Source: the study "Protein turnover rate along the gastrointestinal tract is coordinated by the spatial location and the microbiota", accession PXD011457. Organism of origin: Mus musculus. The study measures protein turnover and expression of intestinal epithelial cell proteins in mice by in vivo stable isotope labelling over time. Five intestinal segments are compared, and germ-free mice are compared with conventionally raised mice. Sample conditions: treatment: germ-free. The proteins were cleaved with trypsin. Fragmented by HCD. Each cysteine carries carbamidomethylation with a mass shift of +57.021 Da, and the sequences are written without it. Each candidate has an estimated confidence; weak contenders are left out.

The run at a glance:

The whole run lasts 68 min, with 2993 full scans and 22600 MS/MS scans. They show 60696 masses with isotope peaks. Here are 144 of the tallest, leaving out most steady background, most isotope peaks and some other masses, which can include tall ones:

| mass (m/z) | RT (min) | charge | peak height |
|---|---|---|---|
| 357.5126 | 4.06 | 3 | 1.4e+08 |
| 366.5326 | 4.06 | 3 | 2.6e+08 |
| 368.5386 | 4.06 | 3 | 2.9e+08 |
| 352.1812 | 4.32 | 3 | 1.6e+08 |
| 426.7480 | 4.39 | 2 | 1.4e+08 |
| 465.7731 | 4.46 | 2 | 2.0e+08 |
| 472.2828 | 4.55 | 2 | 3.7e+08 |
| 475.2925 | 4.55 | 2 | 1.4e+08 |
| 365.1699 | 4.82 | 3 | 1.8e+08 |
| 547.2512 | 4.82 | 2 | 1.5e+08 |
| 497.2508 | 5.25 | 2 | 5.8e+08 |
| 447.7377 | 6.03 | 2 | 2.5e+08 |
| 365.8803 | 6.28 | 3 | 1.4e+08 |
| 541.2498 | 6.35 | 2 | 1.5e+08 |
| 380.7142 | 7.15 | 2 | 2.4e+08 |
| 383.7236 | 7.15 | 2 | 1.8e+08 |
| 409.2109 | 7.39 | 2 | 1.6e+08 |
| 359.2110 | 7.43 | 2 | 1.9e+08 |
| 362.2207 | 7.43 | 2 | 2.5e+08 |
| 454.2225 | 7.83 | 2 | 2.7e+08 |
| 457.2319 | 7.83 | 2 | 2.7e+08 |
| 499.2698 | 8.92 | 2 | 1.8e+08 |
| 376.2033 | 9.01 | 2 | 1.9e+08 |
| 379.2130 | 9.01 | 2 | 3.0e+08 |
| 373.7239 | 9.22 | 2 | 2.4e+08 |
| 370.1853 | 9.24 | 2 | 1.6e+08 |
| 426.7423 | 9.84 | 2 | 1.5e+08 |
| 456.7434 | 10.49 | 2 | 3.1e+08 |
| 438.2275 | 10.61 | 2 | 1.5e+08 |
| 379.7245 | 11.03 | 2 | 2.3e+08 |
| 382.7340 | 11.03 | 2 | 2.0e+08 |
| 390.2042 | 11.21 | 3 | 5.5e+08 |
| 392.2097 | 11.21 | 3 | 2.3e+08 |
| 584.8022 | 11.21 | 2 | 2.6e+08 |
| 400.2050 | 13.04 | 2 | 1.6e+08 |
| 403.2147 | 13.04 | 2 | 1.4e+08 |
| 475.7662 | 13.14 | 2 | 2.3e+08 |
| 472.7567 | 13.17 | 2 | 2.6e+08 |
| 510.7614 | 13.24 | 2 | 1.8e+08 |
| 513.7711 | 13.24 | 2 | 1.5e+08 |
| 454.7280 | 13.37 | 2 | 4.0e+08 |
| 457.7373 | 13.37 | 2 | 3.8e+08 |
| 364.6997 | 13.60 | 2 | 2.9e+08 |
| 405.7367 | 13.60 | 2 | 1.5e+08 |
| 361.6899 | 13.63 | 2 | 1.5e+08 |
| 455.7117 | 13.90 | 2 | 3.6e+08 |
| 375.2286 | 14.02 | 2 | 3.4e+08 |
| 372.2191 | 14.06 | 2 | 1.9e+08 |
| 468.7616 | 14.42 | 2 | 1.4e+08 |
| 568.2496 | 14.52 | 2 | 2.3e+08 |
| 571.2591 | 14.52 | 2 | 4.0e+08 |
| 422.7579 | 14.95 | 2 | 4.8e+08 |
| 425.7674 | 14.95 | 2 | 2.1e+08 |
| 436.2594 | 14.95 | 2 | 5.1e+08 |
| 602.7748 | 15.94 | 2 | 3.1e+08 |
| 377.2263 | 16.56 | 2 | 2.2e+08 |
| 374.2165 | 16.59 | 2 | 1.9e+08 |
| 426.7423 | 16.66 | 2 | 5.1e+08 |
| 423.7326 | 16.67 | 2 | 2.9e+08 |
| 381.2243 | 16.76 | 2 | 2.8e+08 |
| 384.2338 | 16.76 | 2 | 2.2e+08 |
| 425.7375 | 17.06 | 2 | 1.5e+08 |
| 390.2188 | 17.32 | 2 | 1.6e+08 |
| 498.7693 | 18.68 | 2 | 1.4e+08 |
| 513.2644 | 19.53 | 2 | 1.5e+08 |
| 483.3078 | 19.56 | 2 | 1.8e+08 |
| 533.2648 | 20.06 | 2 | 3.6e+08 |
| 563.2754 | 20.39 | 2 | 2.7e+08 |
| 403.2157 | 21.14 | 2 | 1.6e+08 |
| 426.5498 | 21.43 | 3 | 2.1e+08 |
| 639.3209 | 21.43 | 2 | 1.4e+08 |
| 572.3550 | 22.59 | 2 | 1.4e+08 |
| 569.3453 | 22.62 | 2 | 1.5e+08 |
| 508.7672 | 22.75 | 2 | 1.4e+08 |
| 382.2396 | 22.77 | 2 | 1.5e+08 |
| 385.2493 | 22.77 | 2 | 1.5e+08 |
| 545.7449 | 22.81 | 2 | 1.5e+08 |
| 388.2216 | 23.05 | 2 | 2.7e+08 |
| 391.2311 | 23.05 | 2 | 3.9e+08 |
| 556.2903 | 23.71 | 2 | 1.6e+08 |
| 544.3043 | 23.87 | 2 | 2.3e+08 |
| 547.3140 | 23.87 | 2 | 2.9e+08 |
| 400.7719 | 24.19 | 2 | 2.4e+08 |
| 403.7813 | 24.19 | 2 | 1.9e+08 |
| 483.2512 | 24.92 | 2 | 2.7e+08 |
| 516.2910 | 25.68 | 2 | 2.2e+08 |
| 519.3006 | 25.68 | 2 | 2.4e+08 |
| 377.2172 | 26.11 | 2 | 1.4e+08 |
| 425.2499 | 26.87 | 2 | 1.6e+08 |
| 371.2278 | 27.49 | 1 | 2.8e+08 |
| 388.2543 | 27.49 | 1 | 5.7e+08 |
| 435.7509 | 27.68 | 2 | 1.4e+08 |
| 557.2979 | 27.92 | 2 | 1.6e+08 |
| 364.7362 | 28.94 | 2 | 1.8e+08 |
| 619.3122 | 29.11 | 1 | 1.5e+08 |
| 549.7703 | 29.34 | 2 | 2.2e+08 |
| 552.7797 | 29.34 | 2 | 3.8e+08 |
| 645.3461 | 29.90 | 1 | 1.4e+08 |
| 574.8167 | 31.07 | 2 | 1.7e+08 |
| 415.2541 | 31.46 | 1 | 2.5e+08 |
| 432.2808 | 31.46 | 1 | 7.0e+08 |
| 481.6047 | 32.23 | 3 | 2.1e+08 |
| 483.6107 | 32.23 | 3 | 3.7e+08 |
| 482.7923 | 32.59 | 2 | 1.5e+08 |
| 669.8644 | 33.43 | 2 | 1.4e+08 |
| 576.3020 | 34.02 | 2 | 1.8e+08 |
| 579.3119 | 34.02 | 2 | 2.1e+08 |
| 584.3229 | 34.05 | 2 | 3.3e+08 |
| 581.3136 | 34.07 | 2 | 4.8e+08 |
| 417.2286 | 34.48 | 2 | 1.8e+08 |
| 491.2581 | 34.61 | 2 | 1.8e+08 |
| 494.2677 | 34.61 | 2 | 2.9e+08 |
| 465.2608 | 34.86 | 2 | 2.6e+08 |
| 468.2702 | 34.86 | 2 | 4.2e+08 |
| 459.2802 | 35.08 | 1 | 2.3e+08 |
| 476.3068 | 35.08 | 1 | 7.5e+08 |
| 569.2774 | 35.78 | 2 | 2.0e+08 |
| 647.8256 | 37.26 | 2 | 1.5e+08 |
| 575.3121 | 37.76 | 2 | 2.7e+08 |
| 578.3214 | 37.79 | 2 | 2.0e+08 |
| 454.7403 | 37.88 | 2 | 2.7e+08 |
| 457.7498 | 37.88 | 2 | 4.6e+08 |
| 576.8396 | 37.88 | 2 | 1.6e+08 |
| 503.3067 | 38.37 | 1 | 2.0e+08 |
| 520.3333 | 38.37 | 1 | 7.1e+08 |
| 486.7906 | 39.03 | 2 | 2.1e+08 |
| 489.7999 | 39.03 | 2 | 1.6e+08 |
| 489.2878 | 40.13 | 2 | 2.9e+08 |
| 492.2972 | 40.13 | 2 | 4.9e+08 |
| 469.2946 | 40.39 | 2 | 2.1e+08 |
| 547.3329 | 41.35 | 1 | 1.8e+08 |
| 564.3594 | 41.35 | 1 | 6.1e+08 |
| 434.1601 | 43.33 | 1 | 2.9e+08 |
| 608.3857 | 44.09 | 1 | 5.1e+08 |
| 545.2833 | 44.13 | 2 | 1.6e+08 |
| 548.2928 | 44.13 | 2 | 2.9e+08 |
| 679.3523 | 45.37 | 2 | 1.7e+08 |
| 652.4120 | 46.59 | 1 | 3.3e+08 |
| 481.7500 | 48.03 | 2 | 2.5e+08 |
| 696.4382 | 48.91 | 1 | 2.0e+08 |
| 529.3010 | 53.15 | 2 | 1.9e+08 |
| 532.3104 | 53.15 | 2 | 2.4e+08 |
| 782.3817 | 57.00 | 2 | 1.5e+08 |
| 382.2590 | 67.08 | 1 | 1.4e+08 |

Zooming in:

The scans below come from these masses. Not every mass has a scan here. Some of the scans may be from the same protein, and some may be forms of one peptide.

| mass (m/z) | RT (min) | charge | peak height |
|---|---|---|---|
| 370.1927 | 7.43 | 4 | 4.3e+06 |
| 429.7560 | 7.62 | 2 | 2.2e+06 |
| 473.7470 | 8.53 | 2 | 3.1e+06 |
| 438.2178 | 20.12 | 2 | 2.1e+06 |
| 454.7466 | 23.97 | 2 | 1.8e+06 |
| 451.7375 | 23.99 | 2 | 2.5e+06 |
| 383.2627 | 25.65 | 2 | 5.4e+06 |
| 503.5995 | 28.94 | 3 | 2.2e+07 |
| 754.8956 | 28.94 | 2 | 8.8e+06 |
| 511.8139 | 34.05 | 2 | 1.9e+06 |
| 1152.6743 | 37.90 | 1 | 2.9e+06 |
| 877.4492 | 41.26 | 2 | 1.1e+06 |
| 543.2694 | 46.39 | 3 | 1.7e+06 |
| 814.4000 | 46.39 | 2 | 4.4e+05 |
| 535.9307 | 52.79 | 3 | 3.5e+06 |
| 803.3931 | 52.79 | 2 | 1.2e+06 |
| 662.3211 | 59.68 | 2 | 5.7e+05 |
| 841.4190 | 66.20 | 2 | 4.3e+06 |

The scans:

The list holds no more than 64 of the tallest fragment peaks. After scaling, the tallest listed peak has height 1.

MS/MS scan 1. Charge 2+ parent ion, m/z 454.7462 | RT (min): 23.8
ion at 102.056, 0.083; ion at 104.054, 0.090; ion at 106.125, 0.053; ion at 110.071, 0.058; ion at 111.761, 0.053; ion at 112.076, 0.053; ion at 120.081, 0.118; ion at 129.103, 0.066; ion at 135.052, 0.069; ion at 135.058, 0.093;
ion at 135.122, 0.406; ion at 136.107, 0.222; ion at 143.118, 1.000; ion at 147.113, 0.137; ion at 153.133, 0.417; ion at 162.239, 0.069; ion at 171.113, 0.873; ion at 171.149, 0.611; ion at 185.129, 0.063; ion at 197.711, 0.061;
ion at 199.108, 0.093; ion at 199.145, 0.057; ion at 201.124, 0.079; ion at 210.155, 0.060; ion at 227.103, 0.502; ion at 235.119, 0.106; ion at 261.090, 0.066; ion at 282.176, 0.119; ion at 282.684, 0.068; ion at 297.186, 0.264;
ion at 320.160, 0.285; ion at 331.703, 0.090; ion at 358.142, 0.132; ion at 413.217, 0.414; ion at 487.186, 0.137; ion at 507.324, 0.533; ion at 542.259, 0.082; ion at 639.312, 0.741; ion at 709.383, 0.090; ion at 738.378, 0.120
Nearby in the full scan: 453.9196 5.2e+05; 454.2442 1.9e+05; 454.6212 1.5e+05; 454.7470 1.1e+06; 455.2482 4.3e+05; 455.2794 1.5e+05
Peak annotations: {"y1": 153.133, "y2": 282.176, "y3": 413.217, "y4": 542.259, "y5": 639.312, "y5 2+": 320.160, "y6": 738.378, "b2": 171.113, "y1-H2O": 135.122, "y1-NH3": 136.107, "a2": 143.118, "internal VV-CO": 171.149, "internal PE-CO": 199.108, "internal VV": 199.145, "internal PE": 227.103, "internal EM": 261.090, "internal PEM": 358.142, "internal PEME": 487.186, "immonium E": 102.056, "immonium M": 104.054}
Likeliest peptide: AVVPEMEK[+6.0201]
Estimated confidence: very strong, 99%
Source protein: Dehydrogenase/reductase SDR family member 4 (Dhrs4, Q99LB2)

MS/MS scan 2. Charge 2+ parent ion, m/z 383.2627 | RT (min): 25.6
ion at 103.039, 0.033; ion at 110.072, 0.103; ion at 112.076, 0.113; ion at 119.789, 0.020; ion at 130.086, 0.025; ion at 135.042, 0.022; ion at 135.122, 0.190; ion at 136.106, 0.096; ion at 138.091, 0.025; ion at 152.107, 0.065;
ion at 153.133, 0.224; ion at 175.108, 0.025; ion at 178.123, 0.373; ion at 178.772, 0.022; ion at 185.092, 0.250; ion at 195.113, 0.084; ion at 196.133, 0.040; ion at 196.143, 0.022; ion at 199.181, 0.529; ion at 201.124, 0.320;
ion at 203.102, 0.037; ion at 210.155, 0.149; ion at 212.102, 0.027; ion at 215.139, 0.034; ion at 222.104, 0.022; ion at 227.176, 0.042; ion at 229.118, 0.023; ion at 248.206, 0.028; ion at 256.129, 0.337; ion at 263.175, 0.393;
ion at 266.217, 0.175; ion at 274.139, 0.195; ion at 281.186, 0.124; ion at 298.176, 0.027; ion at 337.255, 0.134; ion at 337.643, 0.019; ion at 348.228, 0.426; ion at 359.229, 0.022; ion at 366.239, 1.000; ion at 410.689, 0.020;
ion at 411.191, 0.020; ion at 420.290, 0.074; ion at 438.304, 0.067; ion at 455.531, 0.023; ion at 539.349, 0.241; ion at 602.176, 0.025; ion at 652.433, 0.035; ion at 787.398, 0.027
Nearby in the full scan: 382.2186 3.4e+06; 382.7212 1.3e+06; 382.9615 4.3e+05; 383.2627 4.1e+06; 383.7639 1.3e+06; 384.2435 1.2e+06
Peak annotations: {"y1": 153.133, "y2": 266.217, "y3": 337.255, "y4": 438.304, "y5": 539.349, "y6": 652.433, "b2": 227.176, "y1-H2O": 135.122, "y1-NH3": 136.106, "y2-H2O": 248.206, "y4-H2O": 420.290, "a2": 199.181, "internal TTA-H2O": 256.129, "internal TTA": 274.139}
Likeliest peptide: LITTALK[+6.0201]
Estimated confidence: strong, 95%
Source protein: Dehydrogenase/reductase SDR family member 4 (Dhrs4, Q99LB2) (or a close relative)

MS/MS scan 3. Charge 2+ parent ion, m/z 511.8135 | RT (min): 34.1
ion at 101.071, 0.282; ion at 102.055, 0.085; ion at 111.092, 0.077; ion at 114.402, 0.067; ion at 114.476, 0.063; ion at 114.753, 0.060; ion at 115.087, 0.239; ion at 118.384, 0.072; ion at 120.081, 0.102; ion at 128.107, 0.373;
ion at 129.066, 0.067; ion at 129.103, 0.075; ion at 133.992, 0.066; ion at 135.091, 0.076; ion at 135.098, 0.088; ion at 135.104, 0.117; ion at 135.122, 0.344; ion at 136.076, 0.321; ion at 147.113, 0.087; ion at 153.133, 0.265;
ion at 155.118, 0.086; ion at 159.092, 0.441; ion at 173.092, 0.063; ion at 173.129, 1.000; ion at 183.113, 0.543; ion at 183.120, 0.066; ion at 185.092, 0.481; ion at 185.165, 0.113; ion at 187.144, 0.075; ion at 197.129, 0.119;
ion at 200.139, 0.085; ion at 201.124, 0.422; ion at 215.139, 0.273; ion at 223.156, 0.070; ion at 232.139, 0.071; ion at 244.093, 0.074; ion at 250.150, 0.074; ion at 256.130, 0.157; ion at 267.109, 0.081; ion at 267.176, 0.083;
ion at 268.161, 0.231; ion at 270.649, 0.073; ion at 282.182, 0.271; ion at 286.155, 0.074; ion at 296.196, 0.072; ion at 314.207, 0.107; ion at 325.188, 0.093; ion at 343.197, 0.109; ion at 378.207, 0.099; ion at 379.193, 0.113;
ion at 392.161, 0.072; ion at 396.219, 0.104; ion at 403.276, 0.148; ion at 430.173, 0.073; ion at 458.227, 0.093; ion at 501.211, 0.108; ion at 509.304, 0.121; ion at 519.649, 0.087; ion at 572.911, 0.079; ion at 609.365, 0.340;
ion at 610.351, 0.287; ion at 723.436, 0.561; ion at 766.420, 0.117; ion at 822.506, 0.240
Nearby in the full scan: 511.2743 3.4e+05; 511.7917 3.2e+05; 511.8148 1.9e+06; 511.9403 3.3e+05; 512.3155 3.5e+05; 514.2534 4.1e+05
Peak annotations: {"y1": 153.133, "y2": 268.161, "y3": 396.219, "y4": 509.304, "y5": 610.351, "y6": 723.436, "y7": 822.506, "b2": 201.124, "y1-H2O": 135.122, "y2-H2O": 250.150, "y3-H2O": 378.207, "y3-NH3": 379.193, "b2-H2O": 183.113, "b3-H2O": 282.182, "a2": 173.129, "internal TVL-H2O": 296.196, "internal TVL": 314.207, "internal TLQ-H2O": 325.188, "internal TLQ": 343.197, "internal TLQD": 458.227, "immonium Q": 101.071}
Likeliest peptide: VTVLTLQDK[+6.0201]
Estimated confidence: very strong, 99%
Source protein: SUMO-activating enzyme subunit 2 (Uba2, Q9Z1F9)

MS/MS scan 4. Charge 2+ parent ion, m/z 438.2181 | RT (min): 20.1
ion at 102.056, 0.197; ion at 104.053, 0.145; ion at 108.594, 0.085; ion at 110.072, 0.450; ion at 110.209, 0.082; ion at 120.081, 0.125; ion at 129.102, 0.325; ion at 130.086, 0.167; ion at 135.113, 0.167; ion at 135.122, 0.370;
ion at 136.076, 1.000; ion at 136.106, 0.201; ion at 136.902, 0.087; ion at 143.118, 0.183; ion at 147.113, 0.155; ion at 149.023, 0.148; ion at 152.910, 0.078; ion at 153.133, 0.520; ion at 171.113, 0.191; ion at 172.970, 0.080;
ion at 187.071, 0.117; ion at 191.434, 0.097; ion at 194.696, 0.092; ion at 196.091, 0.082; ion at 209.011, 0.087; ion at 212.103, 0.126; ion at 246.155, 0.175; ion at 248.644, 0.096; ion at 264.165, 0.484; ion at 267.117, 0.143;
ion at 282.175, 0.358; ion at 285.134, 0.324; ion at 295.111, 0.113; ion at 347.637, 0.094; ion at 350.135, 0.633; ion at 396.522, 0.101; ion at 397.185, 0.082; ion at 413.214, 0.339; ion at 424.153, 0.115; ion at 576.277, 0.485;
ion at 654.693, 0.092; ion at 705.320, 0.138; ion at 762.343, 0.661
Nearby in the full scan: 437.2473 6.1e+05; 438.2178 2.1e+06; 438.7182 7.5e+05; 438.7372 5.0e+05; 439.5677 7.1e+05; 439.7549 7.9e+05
Peak annotations: {"y1": 153.133, "y2": 282.175, "y3": 413.214, "y4": 576.277, "y5": 705.320, "y6": 762.343, "b2": 171.113, "y1-H2O": 135.122, "y1-NH3": 136.106, "y2-H2O": 264.165, "a2": 143.118, "internal GE": 187.071, "internal YM-CO": 267.117, "internal YM": 295.111, "internal GEY": 350.135, "internal EYM": 424.153, "immonium E": 102.056, "immonium M": 104.053, "immonium Y": 136.076}
Likeliest peptide: LGEYMEK[+6.0201]
Estimated confidence: very strong, 99%
Source protein: Protein Niban 2 (Niban2, Q8R1F1)

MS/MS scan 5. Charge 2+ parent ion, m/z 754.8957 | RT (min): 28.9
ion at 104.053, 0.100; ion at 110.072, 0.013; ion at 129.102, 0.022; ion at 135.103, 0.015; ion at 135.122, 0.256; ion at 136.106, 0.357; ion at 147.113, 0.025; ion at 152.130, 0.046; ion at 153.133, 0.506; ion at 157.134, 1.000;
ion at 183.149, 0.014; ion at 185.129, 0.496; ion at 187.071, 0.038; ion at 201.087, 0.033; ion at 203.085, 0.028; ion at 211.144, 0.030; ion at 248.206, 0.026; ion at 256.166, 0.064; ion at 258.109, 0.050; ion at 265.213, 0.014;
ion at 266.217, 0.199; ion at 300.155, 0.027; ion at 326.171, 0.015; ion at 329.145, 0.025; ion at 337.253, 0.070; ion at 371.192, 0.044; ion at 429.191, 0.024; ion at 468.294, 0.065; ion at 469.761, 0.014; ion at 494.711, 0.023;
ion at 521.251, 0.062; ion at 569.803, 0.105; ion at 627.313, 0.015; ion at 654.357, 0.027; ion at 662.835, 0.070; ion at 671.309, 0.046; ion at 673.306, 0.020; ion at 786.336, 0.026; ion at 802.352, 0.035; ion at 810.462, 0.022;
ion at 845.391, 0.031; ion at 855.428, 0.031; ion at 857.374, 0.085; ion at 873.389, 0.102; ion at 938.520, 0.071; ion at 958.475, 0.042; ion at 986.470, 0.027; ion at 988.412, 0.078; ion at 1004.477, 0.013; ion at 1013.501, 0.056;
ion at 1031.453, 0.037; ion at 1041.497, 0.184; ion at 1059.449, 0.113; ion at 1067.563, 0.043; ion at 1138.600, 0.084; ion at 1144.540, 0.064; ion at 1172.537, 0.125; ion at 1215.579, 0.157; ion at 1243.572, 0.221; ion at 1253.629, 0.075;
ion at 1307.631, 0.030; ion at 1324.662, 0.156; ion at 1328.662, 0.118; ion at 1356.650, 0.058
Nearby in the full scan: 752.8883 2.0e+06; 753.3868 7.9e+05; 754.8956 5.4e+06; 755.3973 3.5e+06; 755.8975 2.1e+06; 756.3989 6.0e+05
Peak annotations: {"y1": 147.113, "y4": 468.294, "y6": 654.357, "y7": 810.462, "y8": 938.520, "y8 2+": 469.761, "y9": 1067.563, "y10": 1138.600, "y10 2+": 569.803, "y11": 1253.629, "y11 2+": 627.313, "y12": 1324.662, "y12 2+": 662.835, "b2": 185.129, "b3": 256.166, "b4": 371.192, "b8": 855.428, "b10": 1041.497, "b10 2+": 521.251, "y1-H2O": 129.102, "y12-NH3": 1307.631, "a2": 157.134, "a10": 1013.501, "internal AD": 187.071, "internal AE": 201.087, "internal EQ": 258.109, "internal IAD": 300.155, "internal AEQ": 329.145, "immonium H": 110.072}
Likeliest peptide: AIADAEQRGEHALK
Estimated confidence: very strong, 99%
Source protein: Keratin, type II cytoskeletal 2 epidermal (KRT2, P35908, Homo sapiens) (or a close relative), a common contaminant

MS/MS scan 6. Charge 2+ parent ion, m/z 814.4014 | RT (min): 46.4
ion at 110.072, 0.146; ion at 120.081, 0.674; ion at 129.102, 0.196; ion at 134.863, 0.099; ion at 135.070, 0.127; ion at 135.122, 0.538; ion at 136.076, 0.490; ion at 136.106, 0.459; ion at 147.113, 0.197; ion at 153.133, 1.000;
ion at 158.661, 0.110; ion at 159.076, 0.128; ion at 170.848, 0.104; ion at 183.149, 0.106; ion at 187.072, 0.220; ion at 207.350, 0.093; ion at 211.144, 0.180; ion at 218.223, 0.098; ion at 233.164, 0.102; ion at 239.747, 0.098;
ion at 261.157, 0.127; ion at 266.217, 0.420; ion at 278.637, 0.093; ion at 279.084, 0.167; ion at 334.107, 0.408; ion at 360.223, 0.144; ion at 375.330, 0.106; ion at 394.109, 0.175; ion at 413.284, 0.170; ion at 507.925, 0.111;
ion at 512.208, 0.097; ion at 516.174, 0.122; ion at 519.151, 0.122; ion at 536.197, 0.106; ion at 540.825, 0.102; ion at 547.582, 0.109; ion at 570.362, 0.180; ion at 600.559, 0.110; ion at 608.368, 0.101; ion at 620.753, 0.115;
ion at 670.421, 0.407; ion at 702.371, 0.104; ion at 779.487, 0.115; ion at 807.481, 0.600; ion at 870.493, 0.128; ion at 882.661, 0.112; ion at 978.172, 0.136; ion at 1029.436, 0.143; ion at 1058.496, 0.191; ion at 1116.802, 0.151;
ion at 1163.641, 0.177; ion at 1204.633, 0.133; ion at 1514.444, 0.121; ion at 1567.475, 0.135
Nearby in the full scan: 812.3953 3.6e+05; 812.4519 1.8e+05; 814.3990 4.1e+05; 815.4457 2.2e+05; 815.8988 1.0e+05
Peak annotations: {"y1": 153.133, "y2": 266.217, "y3": 413.284, "y6": 670.421, "y7": 807.481, "y10": 1163.641, "b2": 187.072, "b3": 334.107, "y1-H2O": 135.122, "y1-NH3": 136.106, "b5-CH4SO": 516.174, "a2": 159.076, "internal M[+15.9949]M": 279.084, "internal M[+15.9949]MD": 394.109, "immonium H": 110.072, "immonium F": 120.081}
Likeliest peptide: GEM[+15.9949]MDLQHGSLFLK[+6.0201]
Estimated confidence: strong, 90%
Not ruled out: GEMM[+15.9949]DLQHGSLFLK[+6.0201] - very weak, 5%
Source protein: L-lactate dehydrogenase A chain (Ldha, P06151)

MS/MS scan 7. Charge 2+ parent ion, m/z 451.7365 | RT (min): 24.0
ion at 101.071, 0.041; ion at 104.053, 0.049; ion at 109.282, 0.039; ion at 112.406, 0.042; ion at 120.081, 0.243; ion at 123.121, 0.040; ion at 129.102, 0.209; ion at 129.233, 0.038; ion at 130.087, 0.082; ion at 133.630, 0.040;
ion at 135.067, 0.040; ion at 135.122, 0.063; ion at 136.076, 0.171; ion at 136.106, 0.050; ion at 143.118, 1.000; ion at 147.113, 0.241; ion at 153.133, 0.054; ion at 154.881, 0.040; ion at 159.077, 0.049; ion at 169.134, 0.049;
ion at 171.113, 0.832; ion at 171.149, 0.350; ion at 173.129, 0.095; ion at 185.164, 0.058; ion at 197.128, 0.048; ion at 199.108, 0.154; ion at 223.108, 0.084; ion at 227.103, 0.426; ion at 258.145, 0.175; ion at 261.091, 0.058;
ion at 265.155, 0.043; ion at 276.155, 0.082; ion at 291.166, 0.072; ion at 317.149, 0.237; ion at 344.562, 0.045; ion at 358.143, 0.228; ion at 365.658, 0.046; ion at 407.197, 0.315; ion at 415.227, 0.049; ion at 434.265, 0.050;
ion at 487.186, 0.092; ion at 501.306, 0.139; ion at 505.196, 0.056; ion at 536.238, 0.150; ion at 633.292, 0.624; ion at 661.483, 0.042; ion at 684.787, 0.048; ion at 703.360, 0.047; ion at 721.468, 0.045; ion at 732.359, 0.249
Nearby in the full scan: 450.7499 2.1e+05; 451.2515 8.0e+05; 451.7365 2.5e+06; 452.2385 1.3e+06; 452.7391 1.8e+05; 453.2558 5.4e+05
Relative to scan 1, the neutral mass is about 6.02 Da lighter. Recurring here: that scan's b2. Shifted by that mass: that scan's y1 to 147.113, y2 to 276.155, y3 to 407.197, y4 to 536.238, y5 to 633.292.
Peak annotations: {"y1": 147.113, "y2": 276.155, "y3": 407.197, "y4": 536.238, "y5": 633.292, "y5 2+": 317.149, "y6": 732.359, "b2": 171.113, "y1-H2O": 129.102, "y1-NH3": 130.087, "y2-H2O": 258.145, "a2": 143.118, "internal VP-CO": 169.134, "internal VP": 197.128, "internal PE-CO": 199.108, "internal PE": 227.103, "internal EM": 261.091, "internal PEM": 358.143, "internal PEME": 487.186, "immonium M": 104.053}
Likeliest peptide: AVVPEMEK
Estimated confidence: very strong, 99%
Source protein: Dehydrogenase/reductase SDR family member 4 (Dhrs4, Q99LB2)

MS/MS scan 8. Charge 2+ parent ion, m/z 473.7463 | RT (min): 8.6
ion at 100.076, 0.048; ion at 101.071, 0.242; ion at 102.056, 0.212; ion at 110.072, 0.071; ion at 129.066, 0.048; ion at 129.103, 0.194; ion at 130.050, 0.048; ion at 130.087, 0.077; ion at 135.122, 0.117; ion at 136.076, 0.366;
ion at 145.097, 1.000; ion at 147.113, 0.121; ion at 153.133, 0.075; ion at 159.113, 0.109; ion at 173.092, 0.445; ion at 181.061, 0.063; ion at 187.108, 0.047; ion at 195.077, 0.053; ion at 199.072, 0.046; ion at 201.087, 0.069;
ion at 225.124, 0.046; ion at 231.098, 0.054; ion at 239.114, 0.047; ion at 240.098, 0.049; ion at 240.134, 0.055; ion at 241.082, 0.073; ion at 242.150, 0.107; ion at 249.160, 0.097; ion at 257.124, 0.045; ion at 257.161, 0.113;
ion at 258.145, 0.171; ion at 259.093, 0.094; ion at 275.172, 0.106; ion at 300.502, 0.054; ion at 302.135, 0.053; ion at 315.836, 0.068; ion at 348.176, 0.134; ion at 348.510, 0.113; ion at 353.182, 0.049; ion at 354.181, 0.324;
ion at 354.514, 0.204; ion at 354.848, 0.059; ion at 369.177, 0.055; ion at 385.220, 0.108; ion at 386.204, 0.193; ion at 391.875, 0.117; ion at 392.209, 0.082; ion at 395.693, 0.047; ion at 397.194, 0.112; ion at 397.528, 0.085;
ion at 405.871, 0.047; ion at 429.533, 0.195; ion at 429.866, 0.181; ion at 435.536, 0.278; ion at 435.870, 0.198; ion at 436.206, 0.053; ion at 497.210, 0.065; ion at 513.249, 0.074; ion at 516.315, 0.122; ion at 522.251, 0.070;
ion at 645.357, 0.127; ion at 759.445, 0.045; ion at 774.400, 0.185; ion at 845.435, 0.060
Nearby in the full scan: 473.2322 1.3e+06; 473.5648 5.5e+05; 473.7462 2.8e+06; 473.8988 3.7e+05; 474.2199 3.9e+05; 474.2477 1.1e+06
Peak annotations: {"y1": 147.113, "y2": 275.172, "y4": 516.315, "y5": 645.357, "y6": 774.400, "y7": 845.435, "b2": 173.092, "b3": 302.135, "y1-H2O": 129.103, "y1-NH3": 130.087, "y2-H2O": 257.161, "y2-NH3": 258.145, "y3-H2O": 385.220, "y3-NH3": 386.204, "a2": 145.097, "immonium Q": 101.071, "immonium E": 102.056}
Likeliest peptide: TAEELQQK
Estimated confidence: very strong, 99%
Source protein: Keratin, type I cuticular Ha6 (Krt36, B1AQ75) (or a close relative), a common contaminant

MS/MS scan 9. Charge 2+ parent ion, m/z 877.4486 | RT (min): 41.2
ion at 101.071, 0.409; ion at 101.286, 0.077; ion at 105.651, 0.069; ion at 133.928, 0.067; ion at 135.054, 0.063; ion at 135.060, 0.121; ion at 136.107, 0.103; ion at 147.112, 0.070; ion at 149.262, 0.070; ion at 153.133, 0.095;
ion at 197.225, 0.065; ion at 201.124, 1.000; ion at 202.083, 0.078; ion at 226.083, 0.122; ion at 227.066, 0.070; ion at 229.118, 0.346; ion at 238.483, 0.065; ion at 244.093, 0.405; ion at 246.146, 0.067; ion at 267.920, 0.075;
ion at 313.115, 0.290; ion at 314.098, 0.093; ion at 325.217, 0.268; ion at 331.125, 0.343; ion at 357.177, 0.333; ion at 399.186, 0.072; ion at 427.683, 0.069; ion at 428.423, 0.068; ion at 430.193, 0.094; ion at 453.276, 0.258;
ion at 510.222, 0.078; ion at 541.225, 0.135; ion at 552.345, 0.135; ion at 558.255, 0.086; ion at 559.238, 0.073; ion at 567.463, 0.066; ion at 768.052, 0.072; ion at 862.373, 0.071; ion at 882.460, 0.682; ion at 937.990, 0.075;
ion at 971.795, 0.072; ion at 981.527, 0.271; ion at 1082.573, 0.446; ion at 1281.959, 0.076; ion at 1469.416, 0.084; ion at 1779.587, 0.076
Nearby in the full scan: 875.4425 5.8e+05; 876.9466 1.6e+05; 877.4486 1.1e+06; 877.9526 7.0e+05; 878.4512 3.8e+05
Peak annotations: {"y1": 153.133, "y3": 325.217, "y4": 453.276, "y5": 552.345, "y8": 882.460, "y9": 981.527, "y10": 1082.573, "b2": 229.118, "b3": 357.177, "b5": 559.238, "y1-NH3": 136.107, "b5-H2O": 541.225, "a2": 201.124, "internal SN": 202.083, "internal QD": 244.093, "internal QDS-H2O": 313.115, "internal QDS": 331.125, "internal VSNE": 430.193, "immonium Q": 101.071}
Likeliest peptide: DIQDSLTVSNEVQTAK[+6.0201]
Estimated confidence: very strong, 99%
Source protein: F-actin-capping protein subunit alpha-2 (Capza2, P47754)

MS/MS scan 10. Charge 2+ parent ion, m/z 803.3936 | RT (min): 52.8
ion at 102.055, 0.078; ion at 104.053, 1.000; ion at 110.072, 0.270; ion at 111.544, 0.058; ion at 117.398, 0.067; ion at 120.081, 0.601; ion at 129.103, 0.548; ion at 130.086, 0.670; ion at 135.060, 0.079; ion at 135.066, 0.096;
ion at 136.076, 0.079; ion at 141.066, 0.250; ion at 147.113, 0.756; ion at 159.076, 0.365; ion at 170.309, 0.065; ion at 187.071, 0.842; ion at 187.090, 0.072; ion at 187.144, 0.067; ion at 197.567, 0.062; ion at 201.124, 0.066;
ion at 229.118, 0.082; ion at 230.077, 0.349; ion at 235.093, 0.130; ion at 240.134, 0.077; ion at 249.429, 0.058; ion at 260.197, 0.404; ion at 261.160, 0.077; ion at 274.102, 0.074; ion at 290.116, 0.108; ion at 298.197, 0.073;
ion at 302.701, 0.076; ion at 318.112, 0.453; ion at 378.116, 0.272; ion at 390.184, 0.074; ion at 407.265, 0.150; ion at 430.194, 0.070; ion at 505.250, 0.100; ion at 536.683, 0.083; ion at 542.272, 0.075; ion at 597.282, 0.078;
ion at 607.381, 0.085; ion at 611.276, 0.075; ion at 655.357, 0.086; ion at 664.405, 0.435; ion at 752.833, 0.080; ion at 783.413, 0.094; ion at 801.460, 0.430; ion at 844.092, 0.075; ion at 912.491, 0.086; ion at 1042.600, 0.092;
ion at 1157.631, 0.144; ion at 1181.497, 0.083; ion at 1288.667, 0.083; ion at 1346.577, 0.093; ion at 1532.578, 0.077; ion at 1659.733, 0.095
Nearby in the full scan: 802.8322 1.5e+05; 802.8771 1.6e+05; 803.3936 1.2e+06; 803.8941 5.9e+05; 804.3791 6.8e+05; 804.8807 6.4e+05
Peak annotations: {"y1": 147.113, "y2": 260.197, "y3": 407.265, "y5": 607.381, "y6": 664.405, "y7": 801.460, "y9": 1042.600, "y10": 1157.631, "y11": 1288.667, "b2": 187.071, "b3": 318.112, "b12": 1346.577, "y1-H2O": 129.103, "y1-NH3": 130.086, "y8-NH3": 912.491, "b11-H2O": 1181.497, "a2": 159.076, "a3": 290.116, "internal SL": 201.124, "internal DL": 229.118, "internal LF": 261.160, "internal MMD": 378.116, "immonium E": 102.055, "immonium M": 104.053, "immonium H": 110.072, "immonium F": 120.081}
Likeliest peptide: GEMMDLQHGSLFLK
Estimated confidence: very strong, 99%
Source protein: L-lactate dehydrogenase A chain (Ldha, P06151)

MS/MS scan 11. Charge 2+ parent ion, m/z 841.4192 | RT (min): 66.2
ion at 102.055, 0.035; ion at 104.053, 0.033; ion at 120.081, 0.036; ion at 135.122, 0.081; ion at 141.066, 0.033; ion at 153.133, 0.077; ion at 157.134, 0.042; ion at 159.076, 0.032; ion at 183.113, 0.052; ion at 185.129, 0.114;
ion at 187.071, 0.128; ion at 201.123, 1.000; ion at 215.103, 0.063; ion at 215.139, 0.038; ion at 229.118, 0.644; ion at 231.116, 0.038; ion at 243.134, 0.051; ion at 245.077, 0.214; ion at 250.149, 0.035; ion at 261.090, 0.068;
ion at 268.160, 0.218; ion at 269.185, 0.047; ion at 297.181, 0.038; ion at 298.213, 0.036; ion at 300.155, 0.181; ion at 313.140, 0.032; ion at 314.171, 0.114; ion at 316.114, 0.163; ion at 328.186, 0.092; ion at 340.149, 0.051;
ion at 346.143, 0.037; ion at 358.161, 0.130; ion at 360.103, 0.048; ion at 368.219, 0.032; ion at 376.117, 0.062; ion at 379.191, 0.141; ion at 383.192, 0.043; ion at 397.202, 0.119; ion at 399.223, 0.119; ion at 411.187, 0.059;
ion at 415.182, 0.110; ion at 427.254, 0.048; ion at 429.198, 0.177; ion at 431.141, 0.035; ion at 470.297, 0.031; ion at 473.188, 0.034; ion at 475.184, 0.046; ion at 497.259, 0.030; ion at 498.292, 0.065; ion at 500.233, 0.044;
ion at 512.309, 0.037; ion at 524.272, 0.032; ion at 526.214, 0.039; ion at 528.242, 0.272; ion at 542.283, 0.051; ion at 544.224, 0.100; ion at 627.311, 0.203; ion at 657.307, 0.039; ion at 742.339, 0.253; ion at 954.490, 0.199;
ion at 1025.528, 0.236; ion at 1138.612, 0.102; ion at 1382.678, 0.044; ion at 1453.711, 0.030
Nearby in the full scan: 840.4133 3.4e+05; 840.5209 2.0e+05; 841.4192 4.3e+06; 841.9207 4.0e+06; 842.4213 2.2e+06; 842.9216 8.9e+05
Peak annotations: {"y1": 153.133, "y2": 268.160, "y3": 397.202, "y4": 528.242, "y5": 627.311, "y6": 742.339, "y8": 954.490, "y9": 1025.528, "y10": 1138.612, "y12": 1382.678, "y13": 1453.711, "b2": 229.118, "b3": 300.155, "b4": 415.182, "b5": 544.224, "b6": 657.307, "y1-H2O": 135.122, "y2-H2O": 250.149, "y3-H2O": 379.191, "b5-H2O": 526.214, "a2": 201.123, "internal LA-CO": 157.134, "internal AD-CO": 159.076, "internal LA": 185.129, "internal AD": 187.071, "internal VD": 215.103, "internal EL-CO": 215.139, "internal VM": 231.116, "internal EL": 243.134, "internal DE": 245.077, "internal ME": 261.090, "internal LAL": 298.213, "internal ELA": 314.171, "internal ADE": 316.114, "internal LVD": 328.186, "internal DEL-H2O": 340.149, "internal DVM": 346.143, "internal DEL": 358.161, "internal MED": 376.117, "internal ALVD": 399.223, "internal ELAL": 427.254, "internal LADE": 429.198, "internal DVME": 475.184, "immonium E": 102.055, "immonium M": 104.053}
Likeliest peptide: DLADELALVDVMEDK[+6.0201]
Estimated confidence: very strong, 99%
Source protein: L-lactate dehydrogenase A chain (Ldha, P06151)

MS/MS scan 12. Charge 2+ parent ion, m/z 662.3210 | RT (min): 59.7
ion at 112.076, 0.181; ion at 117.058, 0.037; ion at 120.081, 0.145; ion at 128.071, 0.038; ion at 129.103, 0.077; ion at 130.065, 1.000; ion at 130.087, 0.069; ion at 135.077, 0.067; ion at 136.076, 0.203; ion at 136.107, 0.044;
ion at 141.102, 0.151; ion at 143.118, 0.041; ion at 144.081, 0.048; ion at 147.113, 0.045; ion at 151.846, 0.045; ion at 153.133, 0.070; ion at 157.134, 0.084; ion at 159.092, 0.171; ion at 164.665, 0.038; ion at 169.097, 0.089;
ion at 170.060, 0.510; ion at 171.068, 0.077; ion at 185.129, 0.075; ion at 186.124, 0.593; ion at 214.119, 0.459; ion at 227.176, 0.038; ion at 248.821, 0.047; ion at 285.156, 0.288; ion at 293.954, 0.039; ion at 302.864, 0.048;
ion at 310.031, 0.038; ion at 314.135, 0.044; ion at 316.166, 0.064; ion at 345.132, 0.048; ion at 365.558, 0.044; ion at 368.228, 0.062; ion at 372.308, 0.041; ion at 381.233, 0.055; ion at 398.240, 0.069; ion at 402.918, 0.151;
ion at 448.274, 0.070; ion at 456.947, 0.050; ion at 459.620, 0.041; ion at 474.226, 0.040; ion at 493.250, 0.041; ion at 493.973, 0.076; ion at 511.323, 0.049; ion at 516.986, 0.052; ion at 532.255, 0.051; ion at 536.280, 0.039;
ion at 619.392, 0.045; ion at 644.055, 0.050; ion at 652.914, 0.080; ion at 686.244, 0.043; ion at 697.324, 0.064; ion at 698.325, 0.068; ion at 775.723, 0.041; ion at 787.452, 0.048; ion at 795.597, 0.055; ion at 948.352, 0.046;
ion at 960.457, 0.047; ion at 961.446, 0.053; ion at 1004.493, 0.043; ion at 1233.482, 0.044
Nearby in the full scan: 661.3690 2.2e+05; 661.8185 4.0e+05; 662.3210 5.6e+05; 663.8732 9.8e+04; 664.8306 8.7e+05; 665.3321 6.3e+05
Peak annotations: nothing assigned
Likeliest peptide: none found

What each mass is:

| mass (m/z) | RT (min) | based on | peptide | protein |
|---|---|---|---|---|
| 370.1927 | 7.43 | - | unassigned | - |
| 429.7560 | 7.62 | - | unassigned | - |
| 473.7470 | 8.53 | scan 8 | TAEELQQK | Krt36 (or a close relative), a contaminant |
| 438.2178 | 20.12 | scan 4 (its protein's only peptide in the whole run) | LGEYMEK[+6.0201] | Niban2 (rests on one peptide) |
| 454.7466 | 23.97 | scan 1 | AVVPEMEK[+6.0201] | Dhrs4 |
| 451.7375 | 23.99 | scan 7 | AVVPEMEK | Dhrs4 |
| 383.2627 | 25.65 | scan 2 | LITTALK[+6.0201] | Dhrs4 (or a close relative) |
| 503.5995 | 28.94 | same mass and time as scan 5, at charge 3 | AIADAEQRGEHALK | KRT2 of Homo sapiens (or a close relative), a contaminant |
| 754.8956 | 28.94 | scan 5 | AIADAEQRGEHALK | KRT2 of Homo sapiens (or a close relative), a contaminant |
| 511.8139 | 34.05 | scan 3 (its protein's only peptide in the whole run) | VTVLTLQDK[+6.0201] | Uba2 (rests on one peptide) |
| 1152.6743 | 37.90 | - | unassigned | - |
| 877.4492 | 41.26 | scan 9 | DIQDSLTVSNEVQTAK[+6.0201] | Capza2 |
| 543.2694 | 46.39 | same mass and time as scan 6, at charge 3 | GEM[+15.9949]MDLQHGSLFLK[+6.0201] (site uncertain) | Ldha |
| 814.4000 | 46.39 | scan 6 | GEM[+15.9949]MDLQHGSLFLK[+6.0201] (site uncertain) | Ldha |
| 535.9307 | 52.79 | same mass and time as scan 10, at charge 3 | GEMMDLQHGSLFLK | Ldha |
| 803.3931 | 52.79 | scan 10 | GEMMDLQHGSLFLK | Ldha |
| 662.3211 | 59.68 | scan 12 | unassigned | - |
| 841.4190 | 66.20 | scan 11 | DLADELALVDVMEDK[+6.0201] | Ldha |

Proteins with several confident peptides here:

- Scans 1, 2 and 7: 2 peptides of Dehydrogenase/reductase SDR family member 4 (Dhrs4, Q99LB2). These scans cover residues 100-106 and 152-159 of its 279 residues. 1 of the peptides could also come from a close relative.
- Scans 6, 10 and 11: 2 peptides of L-lactate dehydrogenase A chain (Ldha, P06151). These scans cover residues 43-57 and 60-73 of its 332 residues.